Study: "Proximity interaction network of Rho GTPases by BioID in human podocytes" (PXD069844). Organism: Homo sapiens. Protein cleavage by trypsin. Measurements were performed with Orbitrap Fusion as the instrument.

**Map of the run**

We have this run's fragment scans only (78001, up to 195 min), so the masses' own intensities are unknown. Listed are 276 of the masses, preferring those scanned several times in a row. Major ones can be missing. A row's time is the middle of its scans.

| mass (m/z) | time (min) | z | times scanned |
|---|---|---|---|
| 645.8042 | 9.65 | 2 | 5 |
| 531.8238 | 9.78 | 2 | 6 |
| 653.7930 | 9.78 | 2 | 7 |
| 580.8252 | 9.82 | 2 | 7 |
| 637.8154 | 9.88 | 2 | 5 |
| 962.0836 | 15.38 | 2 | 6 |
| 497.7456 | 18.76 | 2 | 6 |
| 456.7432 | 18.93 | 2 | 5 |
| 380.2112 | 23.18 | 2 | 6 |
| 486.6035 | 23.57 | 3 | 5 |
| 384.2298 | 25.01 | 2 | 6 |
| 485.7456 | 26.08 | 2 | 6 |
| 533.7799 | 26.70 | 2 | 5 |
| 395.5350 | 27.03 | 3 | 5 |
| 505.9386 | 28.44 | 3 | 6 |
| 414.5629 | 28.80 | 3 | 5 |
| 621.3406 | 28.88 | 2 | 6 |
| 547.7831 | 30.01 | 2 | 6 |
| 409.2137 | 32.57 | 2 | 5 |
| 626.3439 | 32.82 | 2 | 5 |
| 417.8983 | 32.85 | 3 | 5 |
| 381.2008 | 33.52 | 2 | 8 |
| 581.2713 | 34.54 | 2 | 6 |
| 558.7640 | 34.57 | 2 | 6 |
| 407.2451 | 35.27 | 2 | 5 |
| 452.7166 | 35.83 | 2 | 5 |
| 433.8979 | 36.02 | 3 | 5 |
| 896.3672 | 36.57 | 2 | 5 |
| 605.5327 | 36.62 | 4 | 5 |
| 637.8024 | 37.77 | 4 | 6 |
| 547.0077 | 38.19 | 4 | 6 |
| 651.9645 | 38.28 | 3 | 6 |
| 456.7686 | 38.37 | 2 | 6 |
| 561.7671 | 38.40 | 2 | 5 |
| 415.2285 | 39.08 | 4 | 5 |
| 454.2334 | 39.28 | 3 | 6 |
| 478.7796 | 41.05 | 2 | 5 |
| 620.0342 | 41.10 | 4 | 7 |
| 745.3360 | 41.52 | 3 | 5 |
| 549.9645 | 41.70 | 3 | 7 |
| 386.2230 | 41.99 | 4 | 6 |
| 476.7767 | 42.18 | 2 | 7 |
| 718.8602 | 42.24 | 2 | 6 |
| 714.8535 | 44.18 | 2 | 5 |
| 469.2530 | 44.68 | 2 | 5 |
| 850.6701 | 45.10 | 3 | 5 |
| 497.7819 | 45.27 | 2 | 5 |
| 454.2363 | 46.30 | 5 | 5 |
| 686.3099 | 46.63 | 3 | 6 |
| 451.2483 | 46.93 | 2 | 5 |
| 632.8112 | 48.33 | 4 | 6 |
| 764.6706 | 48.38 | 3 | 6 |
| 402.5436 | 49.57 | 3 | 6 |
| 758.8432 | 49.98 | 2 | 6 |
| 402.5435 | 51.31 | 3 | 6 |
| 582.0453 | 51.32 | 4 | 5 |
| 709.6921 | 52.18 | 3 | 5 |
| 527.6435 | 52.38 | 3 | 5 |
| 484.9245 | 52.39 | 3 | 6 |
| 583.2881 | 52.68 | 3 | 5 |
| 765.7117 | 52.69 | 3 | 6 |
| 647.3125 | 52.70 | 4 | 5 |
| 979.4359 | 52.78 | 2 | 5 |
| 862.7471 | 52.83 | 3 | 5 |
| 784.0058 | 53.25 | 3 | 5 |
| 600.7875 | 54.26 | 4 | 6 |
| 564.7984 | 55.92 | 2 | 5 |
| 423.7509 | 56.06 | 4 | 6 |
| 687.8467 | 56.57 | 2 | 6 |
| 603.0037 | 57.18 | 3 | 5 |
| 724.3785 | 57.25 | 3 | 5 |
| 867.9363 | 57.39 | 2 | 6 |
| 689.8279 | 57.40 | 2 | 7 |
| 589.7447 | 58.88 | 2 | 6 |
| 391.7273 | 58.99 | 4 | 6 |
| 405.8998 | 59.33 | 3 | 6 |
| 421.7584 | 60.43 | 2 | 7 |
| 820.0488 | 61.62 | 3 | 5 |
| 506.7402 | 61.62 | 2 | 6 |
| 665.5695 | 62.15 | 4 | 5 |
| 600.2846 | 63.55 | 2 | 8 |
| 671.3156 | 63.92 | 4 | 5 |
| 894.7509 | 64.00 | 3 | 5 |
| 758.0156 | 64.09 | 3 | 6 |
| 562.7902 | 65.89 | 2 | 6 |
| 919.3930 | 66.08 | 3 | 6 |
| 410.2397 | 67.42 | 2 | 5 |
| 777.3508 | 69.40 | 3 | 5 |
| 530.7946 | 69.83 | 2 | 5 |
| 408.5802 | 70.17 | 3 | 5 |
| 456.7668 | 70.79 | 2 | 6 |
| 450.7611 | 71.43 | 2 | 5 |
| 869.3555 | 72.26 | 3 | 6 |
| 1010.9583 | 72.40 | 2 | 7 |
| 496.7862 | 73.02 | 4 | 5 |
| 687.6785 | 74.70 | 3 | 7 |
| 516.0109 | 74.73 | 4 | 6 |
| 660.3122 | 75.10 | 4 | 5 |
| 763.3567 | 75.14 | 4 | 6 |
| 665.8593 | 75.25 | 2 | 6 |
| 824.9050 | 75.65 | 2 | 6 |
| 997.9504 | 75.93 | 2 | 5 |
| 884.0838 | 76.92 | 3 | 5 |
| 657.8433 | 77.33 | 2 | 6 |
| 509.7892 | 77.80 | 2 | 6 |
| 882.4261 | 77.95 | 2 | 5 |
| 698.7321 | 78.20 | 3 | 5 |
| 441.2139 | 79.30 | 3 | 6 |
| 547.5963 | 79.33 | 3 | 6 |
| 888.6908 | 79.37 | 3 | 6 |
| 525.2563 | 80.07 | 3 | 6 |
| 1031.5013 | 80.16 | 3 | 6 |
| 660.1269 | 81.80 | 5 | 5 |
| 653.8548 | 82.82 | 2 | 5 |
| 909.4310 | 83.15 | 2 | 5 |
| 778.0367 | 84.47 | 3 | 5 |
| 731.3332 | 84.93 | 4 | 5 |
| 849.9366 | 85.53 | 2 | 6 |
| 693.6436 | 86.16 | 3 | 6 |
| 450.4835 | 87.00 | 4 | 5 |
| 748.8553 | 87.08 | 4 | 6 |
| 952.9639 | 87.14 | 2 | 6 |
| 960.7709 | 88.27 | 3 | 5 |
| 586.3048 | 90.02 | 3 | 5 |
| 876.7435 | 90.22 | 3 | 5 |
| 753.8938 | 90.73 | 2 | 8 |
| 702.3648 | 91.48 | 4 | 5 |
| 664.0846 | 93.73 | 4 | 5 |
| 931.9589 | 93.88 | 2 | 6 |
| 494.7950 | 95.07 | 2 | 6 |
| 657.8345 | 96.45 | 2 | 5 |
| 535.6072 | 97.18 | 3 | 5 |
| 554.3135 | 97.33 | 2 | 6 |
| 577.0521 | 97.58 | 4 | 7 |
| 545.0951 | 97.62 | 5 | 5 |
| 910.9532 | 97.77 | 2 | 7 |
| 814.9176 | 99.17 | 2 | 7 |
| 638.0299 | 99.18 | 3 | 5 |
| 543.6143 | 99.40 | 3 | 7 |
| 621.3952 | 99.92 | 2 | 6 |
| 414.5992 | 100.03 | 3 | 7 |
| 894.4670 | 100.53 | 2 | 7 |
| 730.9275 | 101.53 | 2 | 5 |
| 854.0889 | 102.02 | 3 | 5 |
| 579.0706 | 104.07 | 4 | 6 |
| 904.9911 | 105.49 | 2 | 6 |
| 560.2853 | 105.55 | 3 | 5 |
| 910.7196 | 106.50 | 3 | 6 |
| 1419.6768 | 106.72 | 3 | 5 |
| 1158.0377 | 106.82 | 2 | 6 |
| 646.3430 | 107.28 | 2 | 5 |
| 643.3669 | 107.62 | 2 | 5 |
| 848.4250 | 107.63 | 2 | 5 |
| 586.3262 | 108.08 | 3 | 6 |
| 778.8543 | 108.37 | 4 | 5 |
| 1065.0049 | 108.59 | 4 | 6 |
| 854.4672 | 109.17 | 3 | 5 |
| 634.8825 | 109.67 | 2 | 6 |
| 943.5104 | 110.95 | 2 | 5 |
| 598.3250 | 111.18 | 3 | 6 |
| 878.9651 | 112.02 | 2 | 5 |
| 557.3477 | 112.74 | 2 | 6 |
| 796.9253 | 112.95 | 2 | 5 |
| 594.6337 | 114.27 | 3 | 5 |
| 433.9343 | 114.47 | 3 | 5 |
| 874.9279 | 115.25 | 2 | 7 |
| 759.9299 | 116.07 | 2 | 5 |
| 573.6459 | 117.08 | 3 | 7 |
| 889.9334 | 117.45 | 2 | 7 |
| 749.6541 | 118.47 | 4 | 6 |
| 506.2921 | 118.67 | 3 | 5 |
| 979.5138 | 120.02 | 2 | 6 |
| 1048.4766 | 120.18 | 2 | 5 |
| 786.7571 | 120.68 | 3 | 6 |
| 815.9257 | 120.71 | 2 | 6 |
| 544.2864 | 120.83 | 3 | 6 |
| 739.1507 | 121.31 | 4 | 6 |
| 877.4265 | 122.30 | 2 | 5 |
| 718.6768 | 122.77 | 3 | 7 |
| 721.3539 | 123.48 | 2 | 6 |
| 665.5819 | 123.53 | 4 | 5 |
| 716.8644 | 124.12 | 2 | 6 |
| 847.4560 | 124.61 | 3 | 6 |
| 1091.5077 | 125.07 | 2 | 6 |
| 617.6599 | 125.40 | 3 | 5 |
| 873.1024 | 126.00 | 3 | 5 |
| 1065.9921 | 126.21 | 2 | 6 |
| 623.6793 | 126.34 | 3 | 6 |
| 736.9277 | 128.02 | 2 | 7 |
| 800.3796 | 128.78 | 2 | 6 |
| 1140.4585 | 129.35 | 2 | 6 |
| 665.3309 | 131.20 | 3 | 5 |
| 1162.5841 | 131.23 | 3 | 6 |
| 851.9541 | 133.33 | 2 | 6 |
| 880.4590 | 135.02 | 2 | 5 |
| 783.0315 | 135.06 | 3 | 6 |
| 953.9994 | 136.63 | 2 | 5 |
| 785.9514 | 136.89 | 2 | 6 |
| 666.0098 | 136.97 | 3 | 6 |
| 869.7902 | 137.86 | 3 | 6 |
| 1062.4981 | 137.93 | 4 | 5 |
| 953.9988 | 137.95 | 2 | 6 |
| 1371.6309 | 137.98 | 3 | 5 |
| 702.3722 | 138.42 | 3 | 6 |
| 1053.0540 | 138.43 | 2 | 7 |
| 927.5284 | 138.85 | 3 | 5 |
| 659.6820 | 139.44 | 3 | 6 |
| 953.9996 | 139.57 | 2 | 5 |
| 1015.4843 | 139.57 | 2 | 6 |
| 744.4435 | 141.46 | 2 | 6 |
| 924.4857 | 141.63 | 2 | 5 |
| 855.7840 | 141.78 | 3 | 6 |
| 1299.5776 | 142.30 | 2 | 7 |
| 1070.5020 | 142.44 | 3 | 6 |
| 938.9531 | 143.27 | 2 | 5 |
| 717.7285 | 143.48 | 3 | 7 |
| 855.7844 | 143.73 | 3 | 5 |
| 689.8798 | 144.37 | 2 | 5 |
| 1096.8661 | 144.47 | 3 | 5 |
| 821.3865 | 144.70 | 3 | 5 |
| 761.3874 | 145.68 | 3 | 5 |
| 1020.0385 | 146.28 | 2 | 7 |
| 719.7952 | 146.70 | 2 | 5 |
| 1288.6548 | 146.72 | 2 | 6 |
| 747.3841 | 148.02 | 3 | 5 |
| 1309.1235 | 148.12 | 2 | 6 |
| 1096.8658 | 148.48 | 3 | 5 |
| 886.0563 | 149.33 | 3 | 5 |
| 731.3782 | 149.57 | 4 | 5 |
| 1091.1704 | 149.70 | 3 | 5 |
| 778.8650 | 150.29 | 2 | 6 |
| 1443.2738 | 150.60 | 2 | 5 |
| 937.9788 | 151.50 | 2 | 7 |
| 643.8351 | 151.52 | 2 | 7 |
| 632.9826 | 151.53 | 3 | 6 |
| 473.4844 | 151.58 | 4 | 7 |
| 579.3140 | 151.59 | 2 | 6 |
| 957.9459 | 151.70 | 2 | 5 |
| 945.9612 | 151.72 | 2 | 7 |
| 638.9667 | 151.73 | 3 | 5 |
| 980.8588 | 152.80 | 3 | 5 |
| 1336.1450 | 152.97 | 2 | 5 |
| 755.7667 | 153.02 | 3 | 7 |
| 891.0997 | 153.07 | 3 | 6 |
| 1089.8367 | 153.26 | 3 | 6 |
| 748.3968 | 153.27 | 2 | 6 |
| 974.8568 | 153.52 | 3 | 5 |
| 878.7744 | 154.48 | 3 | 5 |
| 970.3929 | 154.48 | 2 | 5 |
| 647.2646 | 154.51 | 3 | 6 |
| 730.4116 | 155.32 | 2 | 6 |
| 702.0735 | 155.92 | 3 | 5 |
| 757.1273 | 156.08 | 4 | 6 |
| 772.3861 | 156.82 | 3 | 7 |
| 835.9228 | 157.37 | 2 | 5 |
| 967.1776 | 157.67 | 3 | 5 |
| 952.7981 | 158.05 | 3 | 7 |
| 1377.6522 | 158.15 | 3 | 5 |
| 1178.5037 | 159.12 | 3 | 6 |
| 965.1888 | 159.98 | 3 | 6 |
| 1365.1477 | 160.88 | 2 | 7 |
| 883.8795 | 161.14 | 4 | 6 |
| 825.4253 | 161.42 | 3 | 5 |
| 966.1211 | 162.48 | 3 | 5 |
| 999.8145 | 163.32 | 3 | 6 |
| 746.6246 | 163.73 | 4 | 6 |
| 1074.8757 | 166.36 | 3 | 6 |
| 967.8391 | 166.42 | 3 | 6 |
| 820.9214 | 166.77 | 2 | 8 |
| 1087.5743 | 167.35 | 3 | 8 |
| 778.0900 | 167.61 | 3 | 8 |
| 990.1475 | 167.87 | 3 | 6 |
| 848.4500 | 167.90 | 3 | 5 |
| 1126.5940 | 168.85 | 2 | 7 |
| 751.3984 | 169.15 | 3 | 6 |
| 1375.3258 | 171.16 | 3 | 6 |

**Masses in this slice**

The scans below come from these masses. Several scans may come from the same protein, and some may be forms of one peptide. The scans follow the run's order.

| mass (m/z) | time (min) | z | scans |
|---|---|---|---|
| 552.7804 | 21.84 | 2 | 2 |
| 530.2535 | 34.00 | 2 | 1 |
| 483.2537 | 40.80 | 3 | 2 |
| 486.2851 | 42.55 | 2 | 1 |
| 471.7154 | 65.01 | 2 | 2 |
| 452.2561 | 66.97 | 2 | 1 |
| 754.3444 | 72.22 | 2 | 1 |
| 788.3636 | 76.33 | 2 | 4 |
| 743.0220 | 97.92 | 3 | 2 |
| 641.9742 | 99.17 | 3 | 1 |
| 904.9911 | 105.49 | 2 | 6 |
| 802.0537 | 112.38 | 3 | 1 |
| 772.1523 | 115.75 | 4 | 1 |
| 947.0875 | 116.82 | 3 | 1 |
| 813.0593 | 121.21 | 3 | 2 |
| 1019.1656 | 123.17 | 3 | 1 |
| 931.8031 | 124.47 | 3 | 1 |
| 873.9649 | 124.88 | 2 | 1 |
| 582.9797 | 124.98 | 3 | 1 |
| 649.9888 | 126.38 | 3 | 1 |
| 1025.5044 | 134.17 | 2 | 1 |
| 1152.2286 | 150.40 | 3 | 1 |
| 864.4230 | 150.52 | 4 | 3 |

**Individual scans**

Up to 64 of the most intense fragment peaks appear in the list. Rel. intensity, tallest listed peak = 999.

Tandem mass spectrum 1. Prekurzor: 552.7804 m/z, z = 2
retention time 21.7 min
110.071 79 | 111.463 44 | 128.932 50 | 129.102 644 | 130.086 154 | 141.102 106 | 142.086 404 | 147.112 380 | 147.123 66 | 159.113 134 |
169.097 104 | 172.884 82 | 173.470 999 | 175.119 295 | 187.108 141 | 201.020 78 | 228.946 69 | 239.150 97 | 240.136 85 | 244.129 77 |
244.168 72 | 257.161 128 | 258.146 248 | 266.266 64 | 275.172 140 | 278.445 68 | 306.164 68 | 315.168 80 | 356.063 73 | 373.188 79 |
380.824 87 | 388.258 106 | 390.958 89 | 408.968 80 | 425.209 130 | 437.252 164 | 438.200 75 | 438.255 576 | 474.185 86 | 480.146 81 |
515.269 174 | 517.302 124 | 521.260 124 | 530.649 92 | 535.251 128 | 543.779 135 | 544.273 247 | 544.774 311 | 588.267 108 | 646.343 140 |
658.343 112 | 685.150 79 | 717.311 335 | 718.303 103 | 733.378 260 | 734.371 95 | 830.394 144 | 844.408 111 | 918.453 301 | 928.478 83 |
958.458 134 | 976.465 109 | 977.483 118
Assignments: 147.112 y1 +K | 275.172 y2 +Q | 388.258 y3 +I | 517.302 y4 +E | 646.343 y5 +E | 733.378 y6 +S | 918.453 y8 +GQ | 244.129 b2 +K[Carboxymethyl]G | 588.267 b5 +QSE | 717.311 b6 +E | 830.394 b7 +I | 958.458 b8 +Q | 129.102 y1-18 | 130.086 y1-17 | 257.161 y2-18 | 258.146 y2-17 | 844.408 y7-17 | 159.113 a1 | 543.779 prec-18^2 | 544.273 prec-17^2 | 474.185 internal-QSEE | 544.774 prec-17^2 iso1
ID: K[Carboxymethyl]GQSEEIQK, 0.75

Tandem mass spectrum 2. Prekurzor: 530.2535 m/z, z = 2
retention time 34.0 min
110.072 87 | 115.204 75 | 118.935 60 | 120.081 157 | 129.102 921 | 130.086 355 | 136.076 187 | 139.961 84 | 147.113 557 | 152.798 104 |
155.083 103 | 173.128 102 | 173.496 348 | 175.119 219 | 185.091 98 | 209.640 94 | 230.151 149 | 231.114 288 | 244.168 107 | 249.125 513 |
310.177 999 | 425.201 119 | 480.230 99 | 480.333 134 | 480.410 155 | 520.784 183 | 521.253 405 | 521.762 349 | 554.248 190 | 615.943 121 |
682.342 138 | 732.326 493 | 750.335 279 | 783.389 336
Assignments: 147.113 y1 +K | 310.177 y2 +Y | 425.201 y3 +D | 554.248 y4 +E | 682.342 y5 +K | 783.389 y6 +T | 750.335 b6 | 129.102 y1-18 | 130.086 y1-17 | 732.326 b6-18 | 249.125 a2 | 521.253 prec-18^2 | 230.151 internal-TK | 120.081 immonium F | 136.076 immonium Y
ID: EFTKEDYK, 0.99

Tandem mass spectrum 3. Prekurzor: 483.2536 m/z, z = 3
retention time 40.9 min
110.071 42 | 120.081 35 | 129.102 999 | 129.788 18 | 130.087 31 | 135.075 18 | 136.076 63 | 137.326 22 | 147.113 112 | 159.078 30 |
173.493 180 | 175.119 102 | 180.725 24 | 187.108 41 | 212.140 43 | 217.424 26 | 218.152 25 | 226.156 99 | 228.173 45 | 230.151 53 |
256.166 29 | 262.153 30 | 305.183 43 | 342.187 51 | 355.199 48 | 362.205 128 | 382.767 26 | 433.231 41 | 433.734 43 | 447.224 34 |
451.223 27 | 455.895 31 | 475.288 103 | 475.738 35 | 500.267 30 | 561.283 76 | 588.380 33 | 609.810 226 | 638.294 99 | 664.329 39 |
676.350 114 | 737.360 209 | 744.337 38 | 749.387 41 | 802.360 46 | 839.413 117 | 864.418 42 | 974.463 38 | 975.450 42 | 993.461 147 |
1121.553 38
Assignments: 147.113 y1 +K | 218.152 y2 +A | 305.183 y3 +S | 362.205 y4 +G | 475.288 y5 +L | 588.380 y6 +L | 749.387 y7 +C[Carboxymethyl] | 864.418 y8 +D | 993.461 y9 +E | 1121.553 y10 +K | 561.283 y10^2 | 609.810 y11^2 +P | 230.151 b2 +TK | 129.102 y1-18 | 130.087 y1-17 | 975.450 y9-18 | 212.140 b2-18 | 355.199 internal-PKE
ID: TKPKEDC[Carboxymethyl]LLGSAK, 0.99

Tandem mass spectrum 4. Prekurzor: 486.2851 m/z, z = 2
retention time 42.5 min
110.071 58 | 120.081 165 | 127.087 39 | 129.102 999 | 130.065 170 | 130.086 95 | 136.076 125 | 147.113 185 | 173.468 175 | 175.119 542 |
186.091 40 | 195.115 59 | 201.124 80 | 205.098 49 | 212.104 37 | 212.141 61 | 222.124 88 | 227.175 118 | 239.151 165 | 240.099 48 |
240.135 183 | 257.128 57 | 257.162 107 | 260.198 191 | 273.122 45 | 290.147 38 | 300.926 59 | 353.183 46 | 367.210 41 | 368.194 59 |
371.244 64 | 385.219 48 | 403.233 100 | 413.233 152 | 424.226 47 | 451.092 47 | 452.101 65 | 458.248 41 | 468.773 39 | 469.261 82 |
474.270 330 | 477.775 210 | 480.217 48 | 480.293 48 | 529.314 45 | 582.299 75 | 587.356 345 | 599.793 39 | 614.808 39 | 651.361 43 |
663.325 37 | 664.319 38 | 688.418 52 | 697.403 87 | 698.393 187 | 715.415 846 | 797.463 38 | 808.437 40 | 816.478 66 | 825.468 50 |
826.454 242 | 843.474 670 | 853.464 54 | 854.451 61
Assignments: 175.119 y1 +R | 290.147 y2 +D | 403.233 y3 +L | 474.270 y4 +A | 587.356 y5 +I | 715.415 y6 +Q | 843.474 y7 +Q | 257.162 b2 +KQ | 385.219 b3 +Q | 797.463 b7 | 273.122 y2-17 | 697.403 y6-18 | 698.393 y6-17 | 825.468 y7-18 | 826.454 y7-17 | 413.233 y7-18^2 | 239.151 b2-18 | 240.135 b2-17 | 367.210 b3-18 | 368.194 b3-17 | 480.293 b4-18 | 477.775 prec-17^2 | 257.128 internal-QQ
ID: KQQIALDR, 0.99

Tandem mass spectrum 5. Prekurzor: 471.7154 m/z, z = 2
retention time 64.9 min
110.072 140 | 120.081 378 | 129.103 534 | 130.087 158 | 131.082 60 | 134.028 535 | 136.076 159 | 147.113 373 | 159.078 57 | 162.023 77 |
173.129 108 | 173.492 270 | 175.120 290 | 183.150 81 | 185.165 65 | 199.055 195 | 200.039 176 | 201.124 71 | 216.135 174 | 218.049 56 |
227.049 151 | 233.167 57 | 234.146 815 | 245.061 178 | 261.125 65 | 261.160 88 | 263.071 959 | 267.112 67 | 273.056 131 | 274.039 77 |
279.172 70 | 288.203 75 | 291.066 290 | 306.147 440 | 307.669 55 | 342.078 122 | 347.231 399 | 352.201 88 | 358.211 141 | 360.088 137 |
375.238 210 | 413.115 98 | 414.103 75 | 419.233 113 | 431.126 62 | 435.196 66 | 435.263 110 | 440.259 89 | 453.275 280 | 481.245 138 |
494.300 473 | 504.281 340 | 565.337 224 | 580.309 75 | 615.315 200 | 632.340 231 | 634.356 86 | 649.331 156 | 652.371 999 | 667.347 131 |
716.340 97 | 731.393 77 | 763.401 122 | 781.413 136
Assignments: 147.113 y1 +K | 234.146 y2 +S | 347.231 y3 +L | 494.300 y4 +F | 565.337 y5 +A | 652.371 y6 +S | 781.413 y7 +E | 291.066 b2 +C[Carboxymethyl]E | 129.103 y1-18 | 130.087 y1-17 | 216.135 y2-18 | 634.356 y6-18 | 763.401 y7-18 | 273.056 b2-18 | 360.088 b3-18 | 431.126 b4-18 | 134.028 a1 | 263.071 a2 | 131.082 internal-SA-28 | 159.078 internal-SA | 173.129 internal-LS-28 | 201.124 internal-LS | 233.167 internal-FL-28 | 261.160 internal-FL | 306.147 internal-SAF | 419.233 internal-SAFL | 120.081 immonium F
ID: C[Carboxymethyl]ESAFLSK, 0.99

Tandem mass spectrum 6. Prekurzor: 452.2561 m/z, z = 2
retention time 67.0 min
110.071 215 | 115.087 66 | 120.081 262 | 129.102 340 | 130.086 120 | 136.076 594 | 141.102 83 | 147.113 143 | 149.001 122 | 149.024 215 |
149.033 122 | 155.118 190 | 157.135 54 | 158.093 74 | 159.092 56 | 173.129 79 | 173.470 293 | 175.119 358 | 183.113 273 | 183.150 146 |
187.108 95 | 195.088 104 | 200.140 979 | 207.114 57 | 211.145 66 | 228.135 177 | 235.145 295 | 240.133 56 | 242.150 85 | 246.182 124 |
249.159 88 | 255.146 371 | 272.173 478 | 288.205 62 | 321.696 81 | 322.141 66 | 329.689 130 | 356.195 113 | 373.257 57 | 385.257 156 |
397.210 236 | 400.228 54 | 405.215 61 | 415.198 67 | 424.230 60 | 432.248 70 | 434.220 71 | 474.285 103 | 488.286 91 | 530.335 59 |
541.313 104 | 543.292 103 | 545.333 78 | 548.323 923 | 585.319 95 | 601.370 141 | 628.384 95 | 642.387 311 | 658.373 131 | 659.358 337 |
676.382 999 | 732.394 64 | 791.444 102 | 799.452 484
Assignments: 175.119 y1 +R | 272.173 y2 +P | 385.257 y3 +L | 548.323 y4 +Y | 676.382 y5 +Q | 228.135 b2 +NL | 356.195 b3 +Q | 158.093 y1-17 | 255.146 y2-17 | 659.358 y5-17 | 200.140 a2 | 183.150 internal-LP-28 | 211.145 internal-LP | 242.150 internal-LQ | 405.215 internal-LQY | 136.076 immonium Y
ID: NLQYLPR, 0.99
Another precursor seems to contribute: NKTGAAPIIDVVR [z=3] - 373.257 y3 | 488.286 y4 | 543.292 b6 | 601.370 y5

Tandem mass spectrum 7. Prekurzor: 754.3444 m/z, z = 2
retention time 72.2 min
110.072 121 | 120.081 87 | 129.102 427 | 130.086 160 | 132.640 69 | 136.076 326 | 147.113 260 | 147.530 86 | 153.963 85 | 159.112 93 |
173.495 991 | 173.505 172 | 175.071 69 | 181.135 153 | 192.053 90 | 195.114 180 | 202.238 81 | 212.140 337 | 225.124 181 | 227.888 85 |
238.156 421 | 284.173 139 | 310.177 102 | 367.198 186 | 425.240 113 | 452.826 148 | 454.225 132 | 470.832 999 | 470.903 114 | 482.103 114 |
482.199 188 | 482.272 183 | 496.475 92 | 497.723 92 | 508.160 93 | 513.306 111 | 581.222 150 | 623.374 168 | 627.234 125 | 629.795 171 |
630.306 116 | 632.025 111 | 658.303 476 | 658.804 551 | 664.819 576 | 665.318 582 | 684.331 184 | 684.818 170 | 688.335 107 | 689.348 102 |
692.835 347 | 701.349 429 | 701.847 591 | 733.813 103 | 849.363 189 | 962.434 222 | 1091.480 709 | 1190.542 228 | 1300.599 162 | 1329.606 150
Assignments: 147.113 y1 +K | 310.177 y2 +Y | 367.198 y3 +G | 454.225 y4 +S | 688.335 y6 +SF | 962.434 y8 +LC[Carboxymethyl] | 1091.480 y9 +E | 1190.542 y10 +V | 129.102 y1-18 | 130.086 y1-17 | 120.081 immonium F | 136.076 immonium Y
ID: [Acetyl]-M[Oxidation]KVELC[Carboxymethyl]SFSGYK, 0.99

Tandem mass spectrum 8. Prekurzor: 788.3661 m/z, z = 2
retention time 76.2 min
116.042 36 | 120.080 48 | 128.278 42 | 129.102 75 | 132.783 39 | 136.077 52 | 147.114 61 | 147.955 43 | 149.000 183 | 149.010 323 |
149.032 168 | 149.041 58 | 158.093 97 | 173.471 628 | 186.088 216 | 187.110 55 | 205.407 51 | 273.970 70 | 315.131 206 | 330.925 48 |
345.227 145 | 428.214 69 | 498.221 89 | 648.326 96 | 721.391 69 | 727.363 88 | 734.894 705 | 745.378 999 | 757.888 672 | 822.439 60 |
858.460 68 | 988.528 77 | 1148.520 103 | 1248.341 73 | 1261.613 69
Assignments: 147.114 y1 +K | 648.326 y6 | 745.378 y7 +P | 858.460 y8 +I | 1148.520 y10 +C[Carboxymethyl]E | 1261.613 y11 +L | 186.088 b2 +NA | 315.131 b3 +E | 428.214 b4 +L | 129.102 y1-18 | 727.363 y7-18 | 158.093 a2 | 498.221 internal-PPTSD
ID: NAELC[Carboxymethyl]EIPPTSDTK, 0.99

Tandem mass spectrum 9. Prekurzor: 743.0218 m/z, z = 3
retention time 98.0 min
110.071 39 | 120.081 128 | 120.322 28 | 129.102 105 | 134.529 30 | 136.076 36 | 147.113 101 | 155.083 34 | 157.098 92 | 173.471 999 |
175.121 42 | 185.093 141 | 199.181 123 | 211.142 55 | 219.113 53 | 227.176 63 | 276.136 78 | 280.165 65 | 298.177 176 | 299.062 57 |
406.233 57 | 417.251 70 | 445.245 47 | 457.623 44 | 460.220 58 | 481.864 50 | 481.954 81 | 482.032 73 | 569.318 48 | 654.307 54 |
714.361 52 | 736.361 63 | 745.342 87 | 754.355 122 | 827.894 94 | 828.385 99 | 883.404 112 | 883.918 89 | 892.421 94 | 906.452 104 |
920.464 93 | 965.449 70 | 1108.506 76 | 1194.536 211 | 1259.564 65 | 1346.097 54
Assignments: 147.113 y1 +K | 406.233 y4 +AST | 745.342 y7 +HSD | 1194.536 y12 | 654.307 y13^2 +I | 754.355 y15^2 +AE | 827.894 y16^2 +F | 965.449 y18^2 +FQ | 185.093 b2 +SP | 298.177 b3 +L | 445.245 b4 +F | 920.464 b8 | 129.102 y1-18 | 883.404 y17-17^2 | 280.165 b3-18 | 157.098 a2 | 417.251 a4 | 110.071 immonium H | 120.081 immonium F
ID: SPLFQFAEISSSTSHSDASTK, 0.99

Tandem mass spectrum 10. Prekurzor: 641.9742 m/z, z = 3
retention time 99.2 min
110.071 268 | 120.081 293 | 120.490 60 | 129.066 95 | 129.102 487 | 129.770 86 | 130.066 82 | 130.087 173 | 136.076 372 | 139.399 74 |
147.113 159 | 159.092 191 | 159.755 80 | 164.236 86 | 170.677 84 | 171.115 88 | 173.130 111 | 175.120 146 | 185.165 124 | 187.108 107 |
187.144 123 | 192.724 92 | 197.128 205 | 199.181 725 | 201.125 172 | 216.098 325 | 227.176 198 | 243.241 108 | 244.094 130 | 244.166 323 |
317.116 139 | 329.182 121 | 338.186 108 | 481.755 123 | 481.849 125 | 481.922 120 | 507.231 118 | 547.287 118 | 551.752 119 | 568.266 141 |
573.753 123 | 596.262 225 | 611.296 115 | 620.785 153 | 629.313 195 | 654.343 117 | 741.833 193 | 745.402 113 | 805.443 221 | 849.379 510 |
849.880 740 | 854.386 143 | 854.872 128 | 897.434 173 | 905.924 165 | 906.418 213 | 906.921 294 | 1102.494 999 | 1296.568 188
Assignments: 175.120 y1 +R | 338.186 y2 +Y | 1102.494 y8 | 551.752 y8^2 | 1296.568 y10 +GH | 741.833 y11^2 +W | 849.379 y13^2 +TN | 905.924 y14^2 +L | 227.176 b2 +IL | 199.181 a2 | 329.182 internal-LTN | 110.071 immonium H | 136.076 immonium Y | 159.092 immonium W | 849.880 y13^2 iso1 | 906.418 y14^2 iso1 | 906.921 y14^2 iso2
ID: ILTNWGHPEYTC[Carboxymethyl]IYR, 0.99

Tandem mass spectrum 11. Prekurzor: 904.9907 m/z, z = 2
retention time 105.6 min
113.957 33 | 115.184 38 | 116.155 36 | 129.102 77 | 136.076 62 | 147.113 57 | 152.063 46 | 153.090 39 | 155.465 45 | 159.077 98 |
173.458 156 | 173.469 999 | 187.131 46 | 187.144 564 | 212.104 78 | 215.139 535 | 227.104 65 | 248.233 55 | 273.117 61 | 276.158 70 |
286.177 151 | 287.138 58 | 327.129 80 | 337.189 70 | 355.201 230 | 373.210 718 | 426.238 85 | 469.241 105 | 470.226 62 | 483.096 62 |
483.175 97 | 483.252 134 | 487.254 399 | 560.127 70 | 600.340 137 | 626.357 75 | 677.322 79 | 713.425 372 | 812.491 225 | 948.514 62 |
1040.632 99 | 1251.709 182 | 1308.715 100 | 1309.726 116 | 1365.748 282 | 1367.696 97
Assignments: 147.113 y1 +K | 276.158 y2 +E | 487.254 y4 +NP | 600.340 y5 +L | 713.425 y6 +L | 812.491 y7 +V | 1251.709 y11 | 626.357 y11^2 | 1308.715 y12 +G | 1365.748 y13 +G | 215.139 b2 +TL | 286.177 b3 +A | 373.210 b4 +S | 129.102 y1-18 | 469.241 y4-18 | 470.226 y4-17 | 355.201 b4-18 | 426.238 b5-18 | 483.252 b6-18 | 187.144 a2 | 159.077 internal-AS | 212.104 internal-NP | 227.104 internal-PE | 287.138 internal-ASAG | 327.129 internal-PDN | 1309.726 y12 iso1
ID: TLASAGGPDNLVLLNPEK, 0.99

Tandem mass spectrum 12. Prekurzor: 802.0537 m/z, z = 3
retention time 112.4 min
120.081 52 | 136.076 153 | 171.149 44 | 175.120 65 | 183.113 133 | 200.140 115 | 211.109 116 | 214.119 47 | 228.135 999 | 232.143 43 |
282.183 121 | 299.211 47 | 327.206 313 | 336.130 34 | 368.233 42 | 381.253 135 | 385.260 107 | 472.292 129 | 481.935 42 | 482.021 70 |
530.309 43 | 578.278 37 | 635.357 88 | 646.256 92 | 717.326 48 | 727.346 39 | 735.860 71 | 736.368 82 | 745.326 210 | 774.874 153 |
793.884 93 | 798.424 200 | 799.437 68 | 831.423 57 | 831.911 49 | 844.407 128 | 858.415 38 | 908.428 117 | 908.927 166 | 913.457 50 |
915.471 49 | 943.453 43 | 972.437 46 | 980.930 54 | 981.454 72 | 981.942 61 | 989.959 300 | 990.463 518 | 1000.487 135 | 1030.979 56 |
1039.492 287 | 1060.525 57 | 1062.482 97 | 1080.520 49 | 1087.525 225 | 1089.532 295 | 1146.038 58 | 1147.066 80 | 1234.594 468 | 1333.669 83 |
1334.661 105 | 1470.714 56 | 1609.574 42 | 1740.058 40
Assignments: 175.120 y1 +R | 385.260 y3 +PL | 472.292 y4 +S | 635.357 y5 +Y | 798.424 y6 +Y | 913.457 y7 +D | 1000.487 y8 +S | 1087.525 y9 +S | 1234.594 y10 +F | 1333.669 y11 +V | 1470.714 y12 +H | 735.860 y12^2 | 908.428 y15^2 +TED | 989.959 y16^2 +Y | 1039.492 y17^2 +V | 1146.038 y19^2 +NV | 228.135 b2 +LN | 327.206 b3 +V | 368.233 y3-17 | 727.346 y12-17^2 | 980.930 y16-18^2 | 981.454 y16-17^2 | 1030.979 y17-17^2 | 1080.520 y18-17^2 | 211.109 b2-17 | 200.140 a2 | 299.211 a3 | 214.119 internal-NV | 120.081 immonium F | 136.076 immonium Y | 736.368 y12^2 iso1 | 908.927 y15^2 iso1 | 990.463 y16^2 iso1 | 1334.661 y11 iso1
ID: LNVVYTEDHVFSSDYYSPLR, 0.99

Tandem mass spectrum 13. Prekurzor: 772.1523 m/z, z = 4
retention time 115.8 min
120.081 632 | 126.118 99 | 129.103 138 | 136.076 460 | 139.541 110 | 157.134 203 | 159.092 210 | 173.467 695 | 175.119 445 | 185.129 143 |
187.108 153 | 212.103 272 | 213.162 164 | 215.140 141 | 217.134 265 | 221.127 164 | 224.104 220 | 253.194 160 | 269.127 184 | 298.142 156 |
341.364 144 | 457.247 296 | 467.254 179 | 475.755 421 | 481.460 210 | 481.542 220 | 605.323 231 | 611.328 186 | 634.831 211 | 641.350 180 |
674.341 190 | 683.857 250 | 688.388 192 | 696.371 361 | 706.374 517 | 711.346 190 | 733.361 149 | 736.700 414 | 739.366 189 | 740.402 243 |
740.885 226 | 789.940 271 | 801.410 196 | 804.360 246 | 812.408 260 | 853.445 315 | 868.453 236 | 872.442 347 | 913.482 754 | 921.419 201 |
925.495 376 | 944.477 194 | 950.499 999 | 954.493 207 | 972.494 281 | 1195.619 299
Assignments: 175.119 y1 +R | 605.323 y5 | 706.374 y6 +T | 853.445 y7 +F | 950.499 y8 +P | 475.755 y8^2 | 185.129 b2 +AI | 683.857 b11^2 | 740.402 b12^2 +I | 789.940 b13^2 +V | 925.495 b16-18^2 | 954.493 b17-17^2 | 157.134 a2 | 269.127 internal-GPN | 120.081 immonium F | 136.076 immonium Y
ID: AIIEK[Carboxymethyl]EYQPHVIVSTTGPNPFTTLTDR, 0.35

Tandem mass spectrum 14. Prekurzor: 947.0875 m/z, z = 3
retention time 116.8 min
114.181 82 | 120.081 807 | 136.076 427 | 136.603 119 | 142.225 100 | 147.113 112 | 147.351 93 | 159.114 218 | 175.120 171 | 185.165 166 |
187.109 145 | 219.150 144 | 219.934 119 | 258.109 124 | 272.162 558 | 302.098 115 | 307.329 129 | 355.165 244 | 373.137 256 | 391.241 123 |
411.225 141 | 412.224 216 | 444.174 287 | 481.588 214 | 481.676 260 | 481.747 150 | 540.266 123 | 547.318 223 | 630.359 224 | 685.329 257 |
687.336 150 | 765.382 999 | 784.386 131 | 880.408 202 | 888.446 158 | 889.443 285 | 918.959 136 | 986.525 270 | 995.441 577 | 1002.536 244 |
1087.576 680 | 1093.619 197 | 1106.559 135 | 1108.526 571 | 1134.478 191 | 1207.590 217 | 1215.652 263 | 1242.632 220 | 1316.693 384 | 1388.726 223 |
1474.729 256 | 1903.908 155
Assignments: 147.113 y1 +K | 411.225 y3 +TY | 540.266 y4 +E | 765.382 y6 +PQ | 880.408 y7 +D | 995.441 y8 +D | 1108.526 y9 +I | 1207.590 y10 +V | 187.109 b2 +SV | 1134.478 b10 | 159.114 a2 | 355.165 internal-PEQ | 120.081 immonium F | 136.076 immonium Y
ID: SVYDGPEQEEYSTFVIDDPQETYK, 0.90

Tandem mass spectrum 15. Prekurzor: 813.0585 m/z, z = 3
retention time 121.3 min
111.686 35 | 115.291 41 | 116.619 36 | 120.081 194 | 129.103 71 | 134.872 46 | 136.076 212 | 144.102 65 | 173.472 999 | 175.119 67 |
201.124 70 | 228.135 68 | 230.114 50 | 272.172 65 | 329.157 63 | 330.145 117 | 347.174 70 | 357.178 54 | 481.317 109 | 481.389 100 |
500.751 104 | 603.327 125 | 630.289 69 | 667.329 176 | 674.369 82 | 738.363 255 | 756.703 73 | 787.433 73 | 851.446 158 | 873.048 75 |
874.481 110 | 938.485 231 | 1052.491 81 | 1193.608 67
Assignments: 175.119 y1 +R | 272.172 y2 +P | 667.329 y5 +TM[Oxidation]F | 738.363 y6 +A | 851.446 y7 +L | 938.485 y8 +S | 347.174 b3 +QFA | 603.327 y5-64 | 674.369 y6-64 | 874.481 y8-64 | 329.157 b3-18 | 330.145 b3-17 | 630.289 b6-17 | 120.081 immonium F | 136.076 immonium Y
ID: QFAAQTVGNTYGNFSLATM[Oxidation]FPR, 0.90

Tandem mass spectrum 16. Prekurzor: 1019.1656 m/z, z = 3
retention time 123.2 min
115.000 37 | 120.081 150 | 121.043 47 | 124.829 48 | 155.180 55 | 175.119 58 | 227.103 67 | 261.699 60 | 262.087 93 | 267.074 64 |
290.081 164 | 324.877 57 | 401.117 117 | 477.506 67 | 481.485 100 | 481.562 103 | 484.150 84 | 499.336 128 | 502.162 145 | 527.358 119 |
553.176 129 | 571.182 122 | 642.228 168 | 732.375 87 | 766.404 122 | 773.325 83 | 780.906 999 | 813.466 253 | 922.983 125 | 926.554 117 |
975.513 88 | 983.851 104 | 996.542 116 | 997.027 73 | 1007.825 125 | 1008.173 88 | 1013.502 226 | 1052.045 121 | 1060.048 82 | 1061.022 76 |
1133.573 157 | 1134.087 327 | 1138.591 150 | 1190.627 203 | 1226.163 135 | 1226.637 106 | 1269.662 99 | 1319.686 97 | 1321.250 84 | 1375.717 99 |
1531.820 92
Assignments: 175.119 y1 +R | 499.336 y4 +PVK | 813.466 y8 | 926.554 y9 +L | 1060.048 y20^2 | 1133.573 y21^2 +F | 1319.686 y25^2 | 290.081 b2 +QC[Carboxymethyl] | 401.117 b3-17 | 502.162 b4-17 | 773.325 b7-17 | 262.087 a2 | 1013.502 prec-17^3 | 120.081 immonium F
ID: QC[Carboxymethyl]QTSALFQFAEISSNTSQLGGAEPVKR, 0.90

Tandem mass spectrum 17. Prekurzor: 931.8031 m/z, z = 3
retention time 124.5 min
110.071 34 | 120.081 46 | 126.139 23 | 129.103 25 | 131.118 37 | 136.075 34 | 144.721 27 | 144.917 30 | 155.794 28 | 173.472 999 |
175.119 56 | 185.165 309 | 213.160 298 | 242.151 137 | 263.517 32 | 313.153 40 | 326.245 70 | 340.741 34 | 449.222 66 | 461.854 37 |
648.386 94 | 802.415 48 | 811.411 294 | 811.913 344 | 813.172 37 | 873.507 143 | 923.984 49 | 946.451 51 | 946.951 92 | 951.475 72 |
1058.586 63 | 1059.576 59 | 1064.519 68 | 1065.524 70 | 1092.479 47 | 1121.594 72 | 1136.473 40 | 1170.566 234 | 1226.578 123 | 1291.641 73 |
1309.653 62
Assignments: 175.119 y1 +R | 648.386 y6 | 873.507 y8 +PQ | 1058.586 y10 +QG | 946.451 y17^2 | 1064.519 y19^2 +VH | 1170.566 y21^2 +PD | 213.160 b2 +VI | 326.245 b3 +L | 185.165 a2 | 110.071 immonium H | 120.081 immonium F | 946.951 y17^2 iso1
ID: VILQPDVHPGNC[Carboxymethyl]WAFQGPQGFAVVR, 0.90

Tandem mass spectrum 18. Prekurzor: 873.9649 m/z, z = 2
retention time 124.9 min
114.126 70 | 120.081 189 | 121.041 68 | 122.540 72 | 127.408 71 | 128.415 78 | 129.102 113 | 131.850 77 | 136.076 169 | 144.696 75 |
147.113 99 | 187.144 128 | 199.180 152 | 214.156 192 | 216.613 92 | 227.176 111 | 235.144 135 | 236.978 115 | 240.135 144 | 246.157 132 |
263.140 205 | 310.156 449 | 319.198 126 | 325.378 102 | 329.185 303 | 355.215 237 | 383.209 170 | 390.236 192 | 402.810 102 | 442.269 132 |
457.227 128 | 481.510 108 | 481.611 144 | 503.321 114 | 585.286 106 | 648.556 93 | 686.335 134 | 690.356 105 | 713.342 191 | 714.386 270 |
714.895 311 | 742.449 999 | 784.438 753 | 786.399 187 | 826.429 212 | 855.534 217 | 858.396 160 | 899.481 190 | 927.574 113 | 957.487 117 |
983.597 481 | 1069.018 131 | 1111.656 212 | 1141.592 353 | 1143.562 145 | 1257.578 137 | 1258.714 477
Assignments: 147.113 y1 +K | 319.198 y3 +TA | 390.236 y4 +A | 503.321 y5 +I | 742.449 y8 +PAA | 855.534 y9 +I | 983.597 y11 +GA | 1111.656 y12 +Q | 1258.714 y13 +F | 129.102 y1-18 | 714.386 y14-17^2 | 240.135 internal-PAA | 120.081 immonium F
ID: [Acetyl]-M[Oxidation]LWFQGAIPAAIATAK, 0.98

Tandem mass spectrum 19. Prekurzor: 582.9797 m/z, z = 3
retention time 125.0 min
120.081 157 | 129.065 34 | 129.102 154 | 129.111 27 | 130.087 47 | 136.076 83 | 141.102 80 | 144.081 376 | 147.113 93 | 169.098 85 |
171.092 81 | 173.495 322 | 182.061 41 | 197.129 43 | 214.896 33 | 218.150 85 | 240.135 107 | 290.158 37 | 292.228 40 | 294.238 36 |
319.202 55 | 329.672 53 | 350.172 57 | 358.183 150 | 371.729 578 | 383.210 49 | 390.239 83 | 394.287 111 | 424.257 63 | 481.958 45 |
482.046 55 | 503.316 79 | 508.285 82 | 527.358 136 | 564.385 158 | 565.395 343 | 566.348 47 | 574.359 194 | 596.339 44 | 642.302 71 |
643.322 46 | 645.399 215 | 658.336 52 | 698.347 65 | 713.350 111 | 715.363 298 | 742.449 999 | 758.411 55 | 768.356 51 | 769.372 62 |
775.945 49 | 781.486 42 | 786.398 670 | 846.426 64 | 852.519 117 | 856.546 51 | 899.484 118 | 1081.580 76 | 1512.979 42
The same neutral mass as scan 18, in a different charge state and at about the same time. Shared peaks include that scan's y1, y3, y4, y5 and y8.
Assignments: 147.113 y1 +K | 218.150 y2 +A | 319.202 y3 +T | 390.239 y4 +A | 503.316 y5 +I | 574.359 y6 +A | 645.399 y7 +A | 742.449 y8 +P | 371.729 y8^2 | 129.102 y1-18 | 130.087 y1-17 | 240.135 internal-PAA | 424.257 internal-PAAIA | 120.081 immonium F
ID: [Acetyl]-M[Oxidation]LWFQGAIPAAIATAK, 0.98

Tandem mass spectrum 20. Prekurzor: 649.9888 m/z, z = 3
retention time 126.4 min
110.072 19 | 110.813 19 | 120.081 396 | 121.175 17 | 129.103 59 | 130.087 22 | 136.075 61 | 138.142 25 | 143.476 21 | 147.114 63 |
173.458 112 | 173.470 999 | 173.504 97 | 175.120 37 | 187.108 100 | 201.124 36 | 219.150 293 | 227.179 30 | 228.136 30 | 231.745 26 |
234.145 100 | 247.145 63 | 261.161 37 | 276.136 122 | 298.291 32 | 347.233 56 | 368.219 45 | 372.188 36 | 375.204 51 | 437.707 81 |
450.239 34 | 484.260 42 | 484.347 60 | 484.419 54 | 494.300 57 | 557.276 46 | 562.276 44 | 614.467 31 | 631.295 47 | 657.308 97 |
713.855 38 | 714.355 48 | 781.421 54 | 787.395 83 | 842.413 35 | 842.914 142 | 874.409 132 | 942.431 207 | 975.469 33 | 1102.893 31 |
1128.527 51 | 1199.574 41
Compared with scan 5, the neutral mass is about 1005.53 Da heavier. The peaks in common include scan 5's y1, y2, y3, y4 and y7.
Assignments: 147.114 y1 +K | 234.145 y2 +S | 347.233 y3 +L | 494.300 y4 +F | 781.421 y7 +ESA | 942.431 y8 +C[Carboxymethyl] | 1128.527 y9 +K[Carboxymethyl] | 1199.574 y10 +A | 657.308 y11^2 +N | 713.855 y12^2 +L | 787.395 y13^2 +F | 247.145 b2 +VF | 375.204 b3 +Q | 129.103 y1-18 | 130.087 y1-17 | 842.413 y14-18^2 | 842.914 y14-17^2 | 219.150 a2 | 201.124 internal-LS | 228.136 internal-LN | 261.161 internal-FL | 276.136 internal-FQ | 372.188 internal-NAK[Carboxymethyl] | 120.081 immonium F | 714.355 y12^2 iso1
ID: VFQFLNAK[Carboxymethyl]C[Carboxymethyl]ESAFLSK, 0.75

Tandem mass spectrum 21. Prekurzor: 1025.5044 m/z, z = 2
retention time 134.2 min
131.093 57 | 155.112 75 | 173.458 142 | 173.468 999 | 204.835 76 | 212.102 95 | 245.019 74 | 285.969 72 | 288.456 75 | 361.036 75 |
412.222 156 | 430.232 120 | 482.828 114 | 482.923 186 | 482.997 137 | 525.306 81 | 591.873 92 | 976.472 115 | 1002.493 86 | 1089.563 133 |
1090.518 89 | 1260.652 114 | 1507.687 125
Assignments: 976.472 y9 | 1089.563 y10 +L | 1507.687 y14 | 430.232 b4 | 412.222 b4-18 | 525.306 b5-18
ID: SIQTIC[Carboxymethyl]SGLLTDVEDQAAK, 0.60

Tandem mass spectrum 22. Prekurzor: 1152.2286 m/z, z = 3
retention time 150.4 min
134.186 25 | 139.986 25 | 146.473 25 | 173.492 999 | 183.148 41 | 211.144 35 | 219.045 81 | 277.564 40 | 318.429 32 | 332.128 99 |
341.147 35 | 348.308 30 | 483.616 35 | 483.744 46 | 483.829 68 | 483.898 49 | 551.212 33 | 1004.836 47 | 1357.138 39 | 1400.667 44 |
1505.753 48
Assignments: 1357.138 y24^2 | 1400.667 y25^2 +S | 1505.753 y27^2 +PI | 219.045 b2 +C[Carboxymethyl]G | 332.128 b3 +L
ID: C[Carboxymethyl]GLLPISPEALSLGEVAYHDYHGILVDEEEK, 0.60

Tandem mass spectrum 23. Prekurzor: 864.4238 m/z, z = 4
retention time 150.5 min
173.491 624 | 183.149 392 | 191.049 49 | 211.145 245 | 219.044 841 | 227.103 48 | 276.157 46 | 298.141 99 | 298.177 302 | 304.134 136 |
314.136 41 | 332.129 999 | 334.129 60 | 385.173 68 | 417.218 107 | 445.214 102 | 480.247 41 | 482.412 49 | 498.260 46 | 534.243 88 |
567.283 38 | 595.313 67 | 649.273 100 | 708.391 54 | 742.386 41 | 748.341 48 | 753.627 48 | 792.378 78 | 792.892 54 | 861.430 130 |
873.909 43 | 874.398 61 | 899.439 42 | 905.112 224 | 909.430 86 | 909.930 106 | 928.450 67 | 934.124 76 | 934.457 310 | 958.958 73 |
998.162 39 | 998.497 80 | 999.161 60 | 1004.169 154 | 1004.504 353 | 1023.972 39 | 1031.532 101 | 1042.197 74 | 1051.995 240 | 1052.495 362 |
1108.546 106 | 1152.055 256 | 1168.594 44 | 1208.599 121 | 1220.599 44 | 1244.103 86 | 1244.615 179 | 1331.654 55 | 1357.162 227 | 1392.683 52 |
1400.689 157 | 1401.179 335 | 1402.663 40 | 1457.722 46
Assignments: 276.157 y2 +EK | 534.243 y4 +EE | 649.273 y5 +D | 748.341 y6 +V | 861.430 y7 +L | 1031.532 y9 +GI | 1168.594 y10 +H | 1331.654 y11 +Y | 792.378 y13^2 +HD | 873.909 y14^2 +Y | 909.430 y15^2 +A | 958.958 y16^2 +V | 1051.995 y18^2 +GE | 1108.546 y19^2 +L | 1152.055 y20^2 +S | 1208.599 y21^2 +L | 1244.103 y22^2 +A | 1357.162 y24^2 +PE | 905.112 y24^3 | 1400.689 y25^2 +S | 934.124 y25^3 | 1004.169 y27^3 +PI | 219.044 b2 +C[Carboxymethyl]G | 332.129 b3 +L | 445.214 b4 +L | 742.386 b7 +PIS | 191.049 a2 | 304.134 a3 | 417.218 a4 | 183.149 internal-LP-28 | 211.145 internal-LP | 227.103 internal-PE | 298.141 internal-PEA | 298.177 internal-PIS | 314.136 internal-SPE | 385.173 internal-SPEA | 498.260 internal-PEALS | 595.313 internal-PISPEA | 909.930 y15^2 iso1 | 1004.504 y27^3 iso1 | 1052.495 y18^2 iso1 | 1244.615 y22^2 iso1 | 1401.179 y25^2 iso1
ID: C[Carboxymethyl]GLLPISPEALSLGEVAYHDYHGILVDEEEK, 0.99

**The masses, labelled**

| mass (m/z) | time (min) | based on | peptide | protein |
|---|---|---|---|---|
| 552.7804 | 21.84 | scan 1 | K[Carboxymethyl]GQSEEIQK (uncertain) | RPL24, if the peptide is right |
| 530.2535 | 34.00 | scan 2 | EFTKEDYK | UBXN4 |
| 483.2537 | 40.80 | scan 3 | TKPKEDC[Carboxymethyl]LLGSAK | BBX |
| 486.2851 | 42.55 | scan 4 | KQQIALDR | UBXN4 |
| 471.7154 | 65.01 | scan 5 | C[Carboxymethyl]ESAFLSK | RPL24 |
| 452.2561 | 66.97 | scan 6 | NLQYLPR | RSBN1L (or a close relative) |
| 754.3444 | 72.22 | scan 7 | [Acetyl]-M[Oxidation]KVELC[Carboxymethyl]SFSGYK | RPL24 |
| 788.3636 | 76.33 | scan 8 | NAELC[Carboxymethyl]EIPPTSDTK | UBXN4 |
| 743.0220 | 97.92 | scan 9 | SPLFQFAEISSSTSHSDASTK | BBX |
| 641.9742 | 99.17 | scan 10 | ILTNWGHPEYTC[Carboxymethyl]IYR | SUN2 |
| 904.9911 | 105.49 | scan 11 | TLASAGGPDNLVLLNPEK | ADD1 |
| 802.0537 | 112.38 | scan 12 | LNVVYTEDHVFSSDYYSPLR | RASA3 |
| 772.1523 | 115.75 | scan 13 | AIIEK[Carboxymethyl]EYQPHVIVSTTGPNPFTTLTDR (only a guess) | ADD1, if the peptide is right |
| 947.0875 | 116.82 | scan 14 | SVYDGPEQEEYSTFVIDDPQETYK | RASA3 |
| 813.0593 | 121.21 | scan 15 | QFAAQTVGNTYGNFSLATM[Oxidation]FPR | UBXN4 |
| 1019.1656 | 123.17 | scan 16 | QC[Carboxymethyl]QTSALFQFAEISSNTSQLGGAEPVKR | BBX |
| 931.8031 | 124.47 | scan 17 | VILQPDVHPGNC[Carboxymethyl]WAFQGPQGFAVVR | SUN2 |
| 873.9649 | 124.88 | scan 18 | [Acetyl]-M[Oxidation]LWFQGAIPAAIATAK | UBXN4 |
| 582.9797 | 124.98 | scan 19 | [Acetyl]-M[Oxidation]LWFQGAIPAAIATAK | UBXN4 |
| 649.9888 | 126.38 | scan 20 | VFQFLNAK[Carboxymethyl]C[Carboxymethyl]ESAFLSK (uncertain) | RPL24, if the peptide is right |
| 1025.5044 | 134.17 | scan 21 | SIQTIC[Carboxymethyl]SGLLTDVEDQAAK (uncertain) | RSBN1L, if the peptide is right |
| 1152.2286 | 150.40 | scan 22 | C[Carboxymethyl]GLLPISPEALSLGEVAYHDYHGILVDEEEK (uncertain) | ADD1, if the peptide is right |
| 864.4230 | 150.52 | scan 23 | C[Carboxymethyl]GLLPISPEALSLGEVAYHDYHGILVDEEEK | ADD1 |

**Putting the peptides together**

- Scans 2, 4, 8, 15, 18 and 19: 5 peptides of UBX domain-containing protein 4 (UBXN4, Q92575). These scans cover residues 1-16, 151-164, 269-276, 347-368 and 370-377 of its 508 residues.
- Scans 3, 9 and 16: 3 peptides of HMG box transcription factor BBX (BBX, Q8WY36). These scans cover residues 243-291 and 676-688 of its 941 residues.
- Scans 5 and 7: 2 peptides of Large ribosomal subunit protein eL24 (RPL24, P83731). These scans cover residues 1-12 and 36-43 of its 157 residues. Scans 1 and 20 may belong here too.
- Scans 10 and 17: 2 peptides of SUN domain-containing protein 2 (SUN2, Q9UH99). These scans cover residues 590-614 and 694-708 of its 717 residues.
- Scans 11 and 23: 2 peptides of Alpha-adducin (ADD1, P35611). These scans cover residues 253-283 and 331-348 of its 737 residues. Scans 13 and 22 may belong here too.
- Scans 12 and 14: 2 peptides of Ras GTPase-activating protein 3 (RASA3, Q14644). These scans cover residues 285-304 and 755-778 of its 834 residues.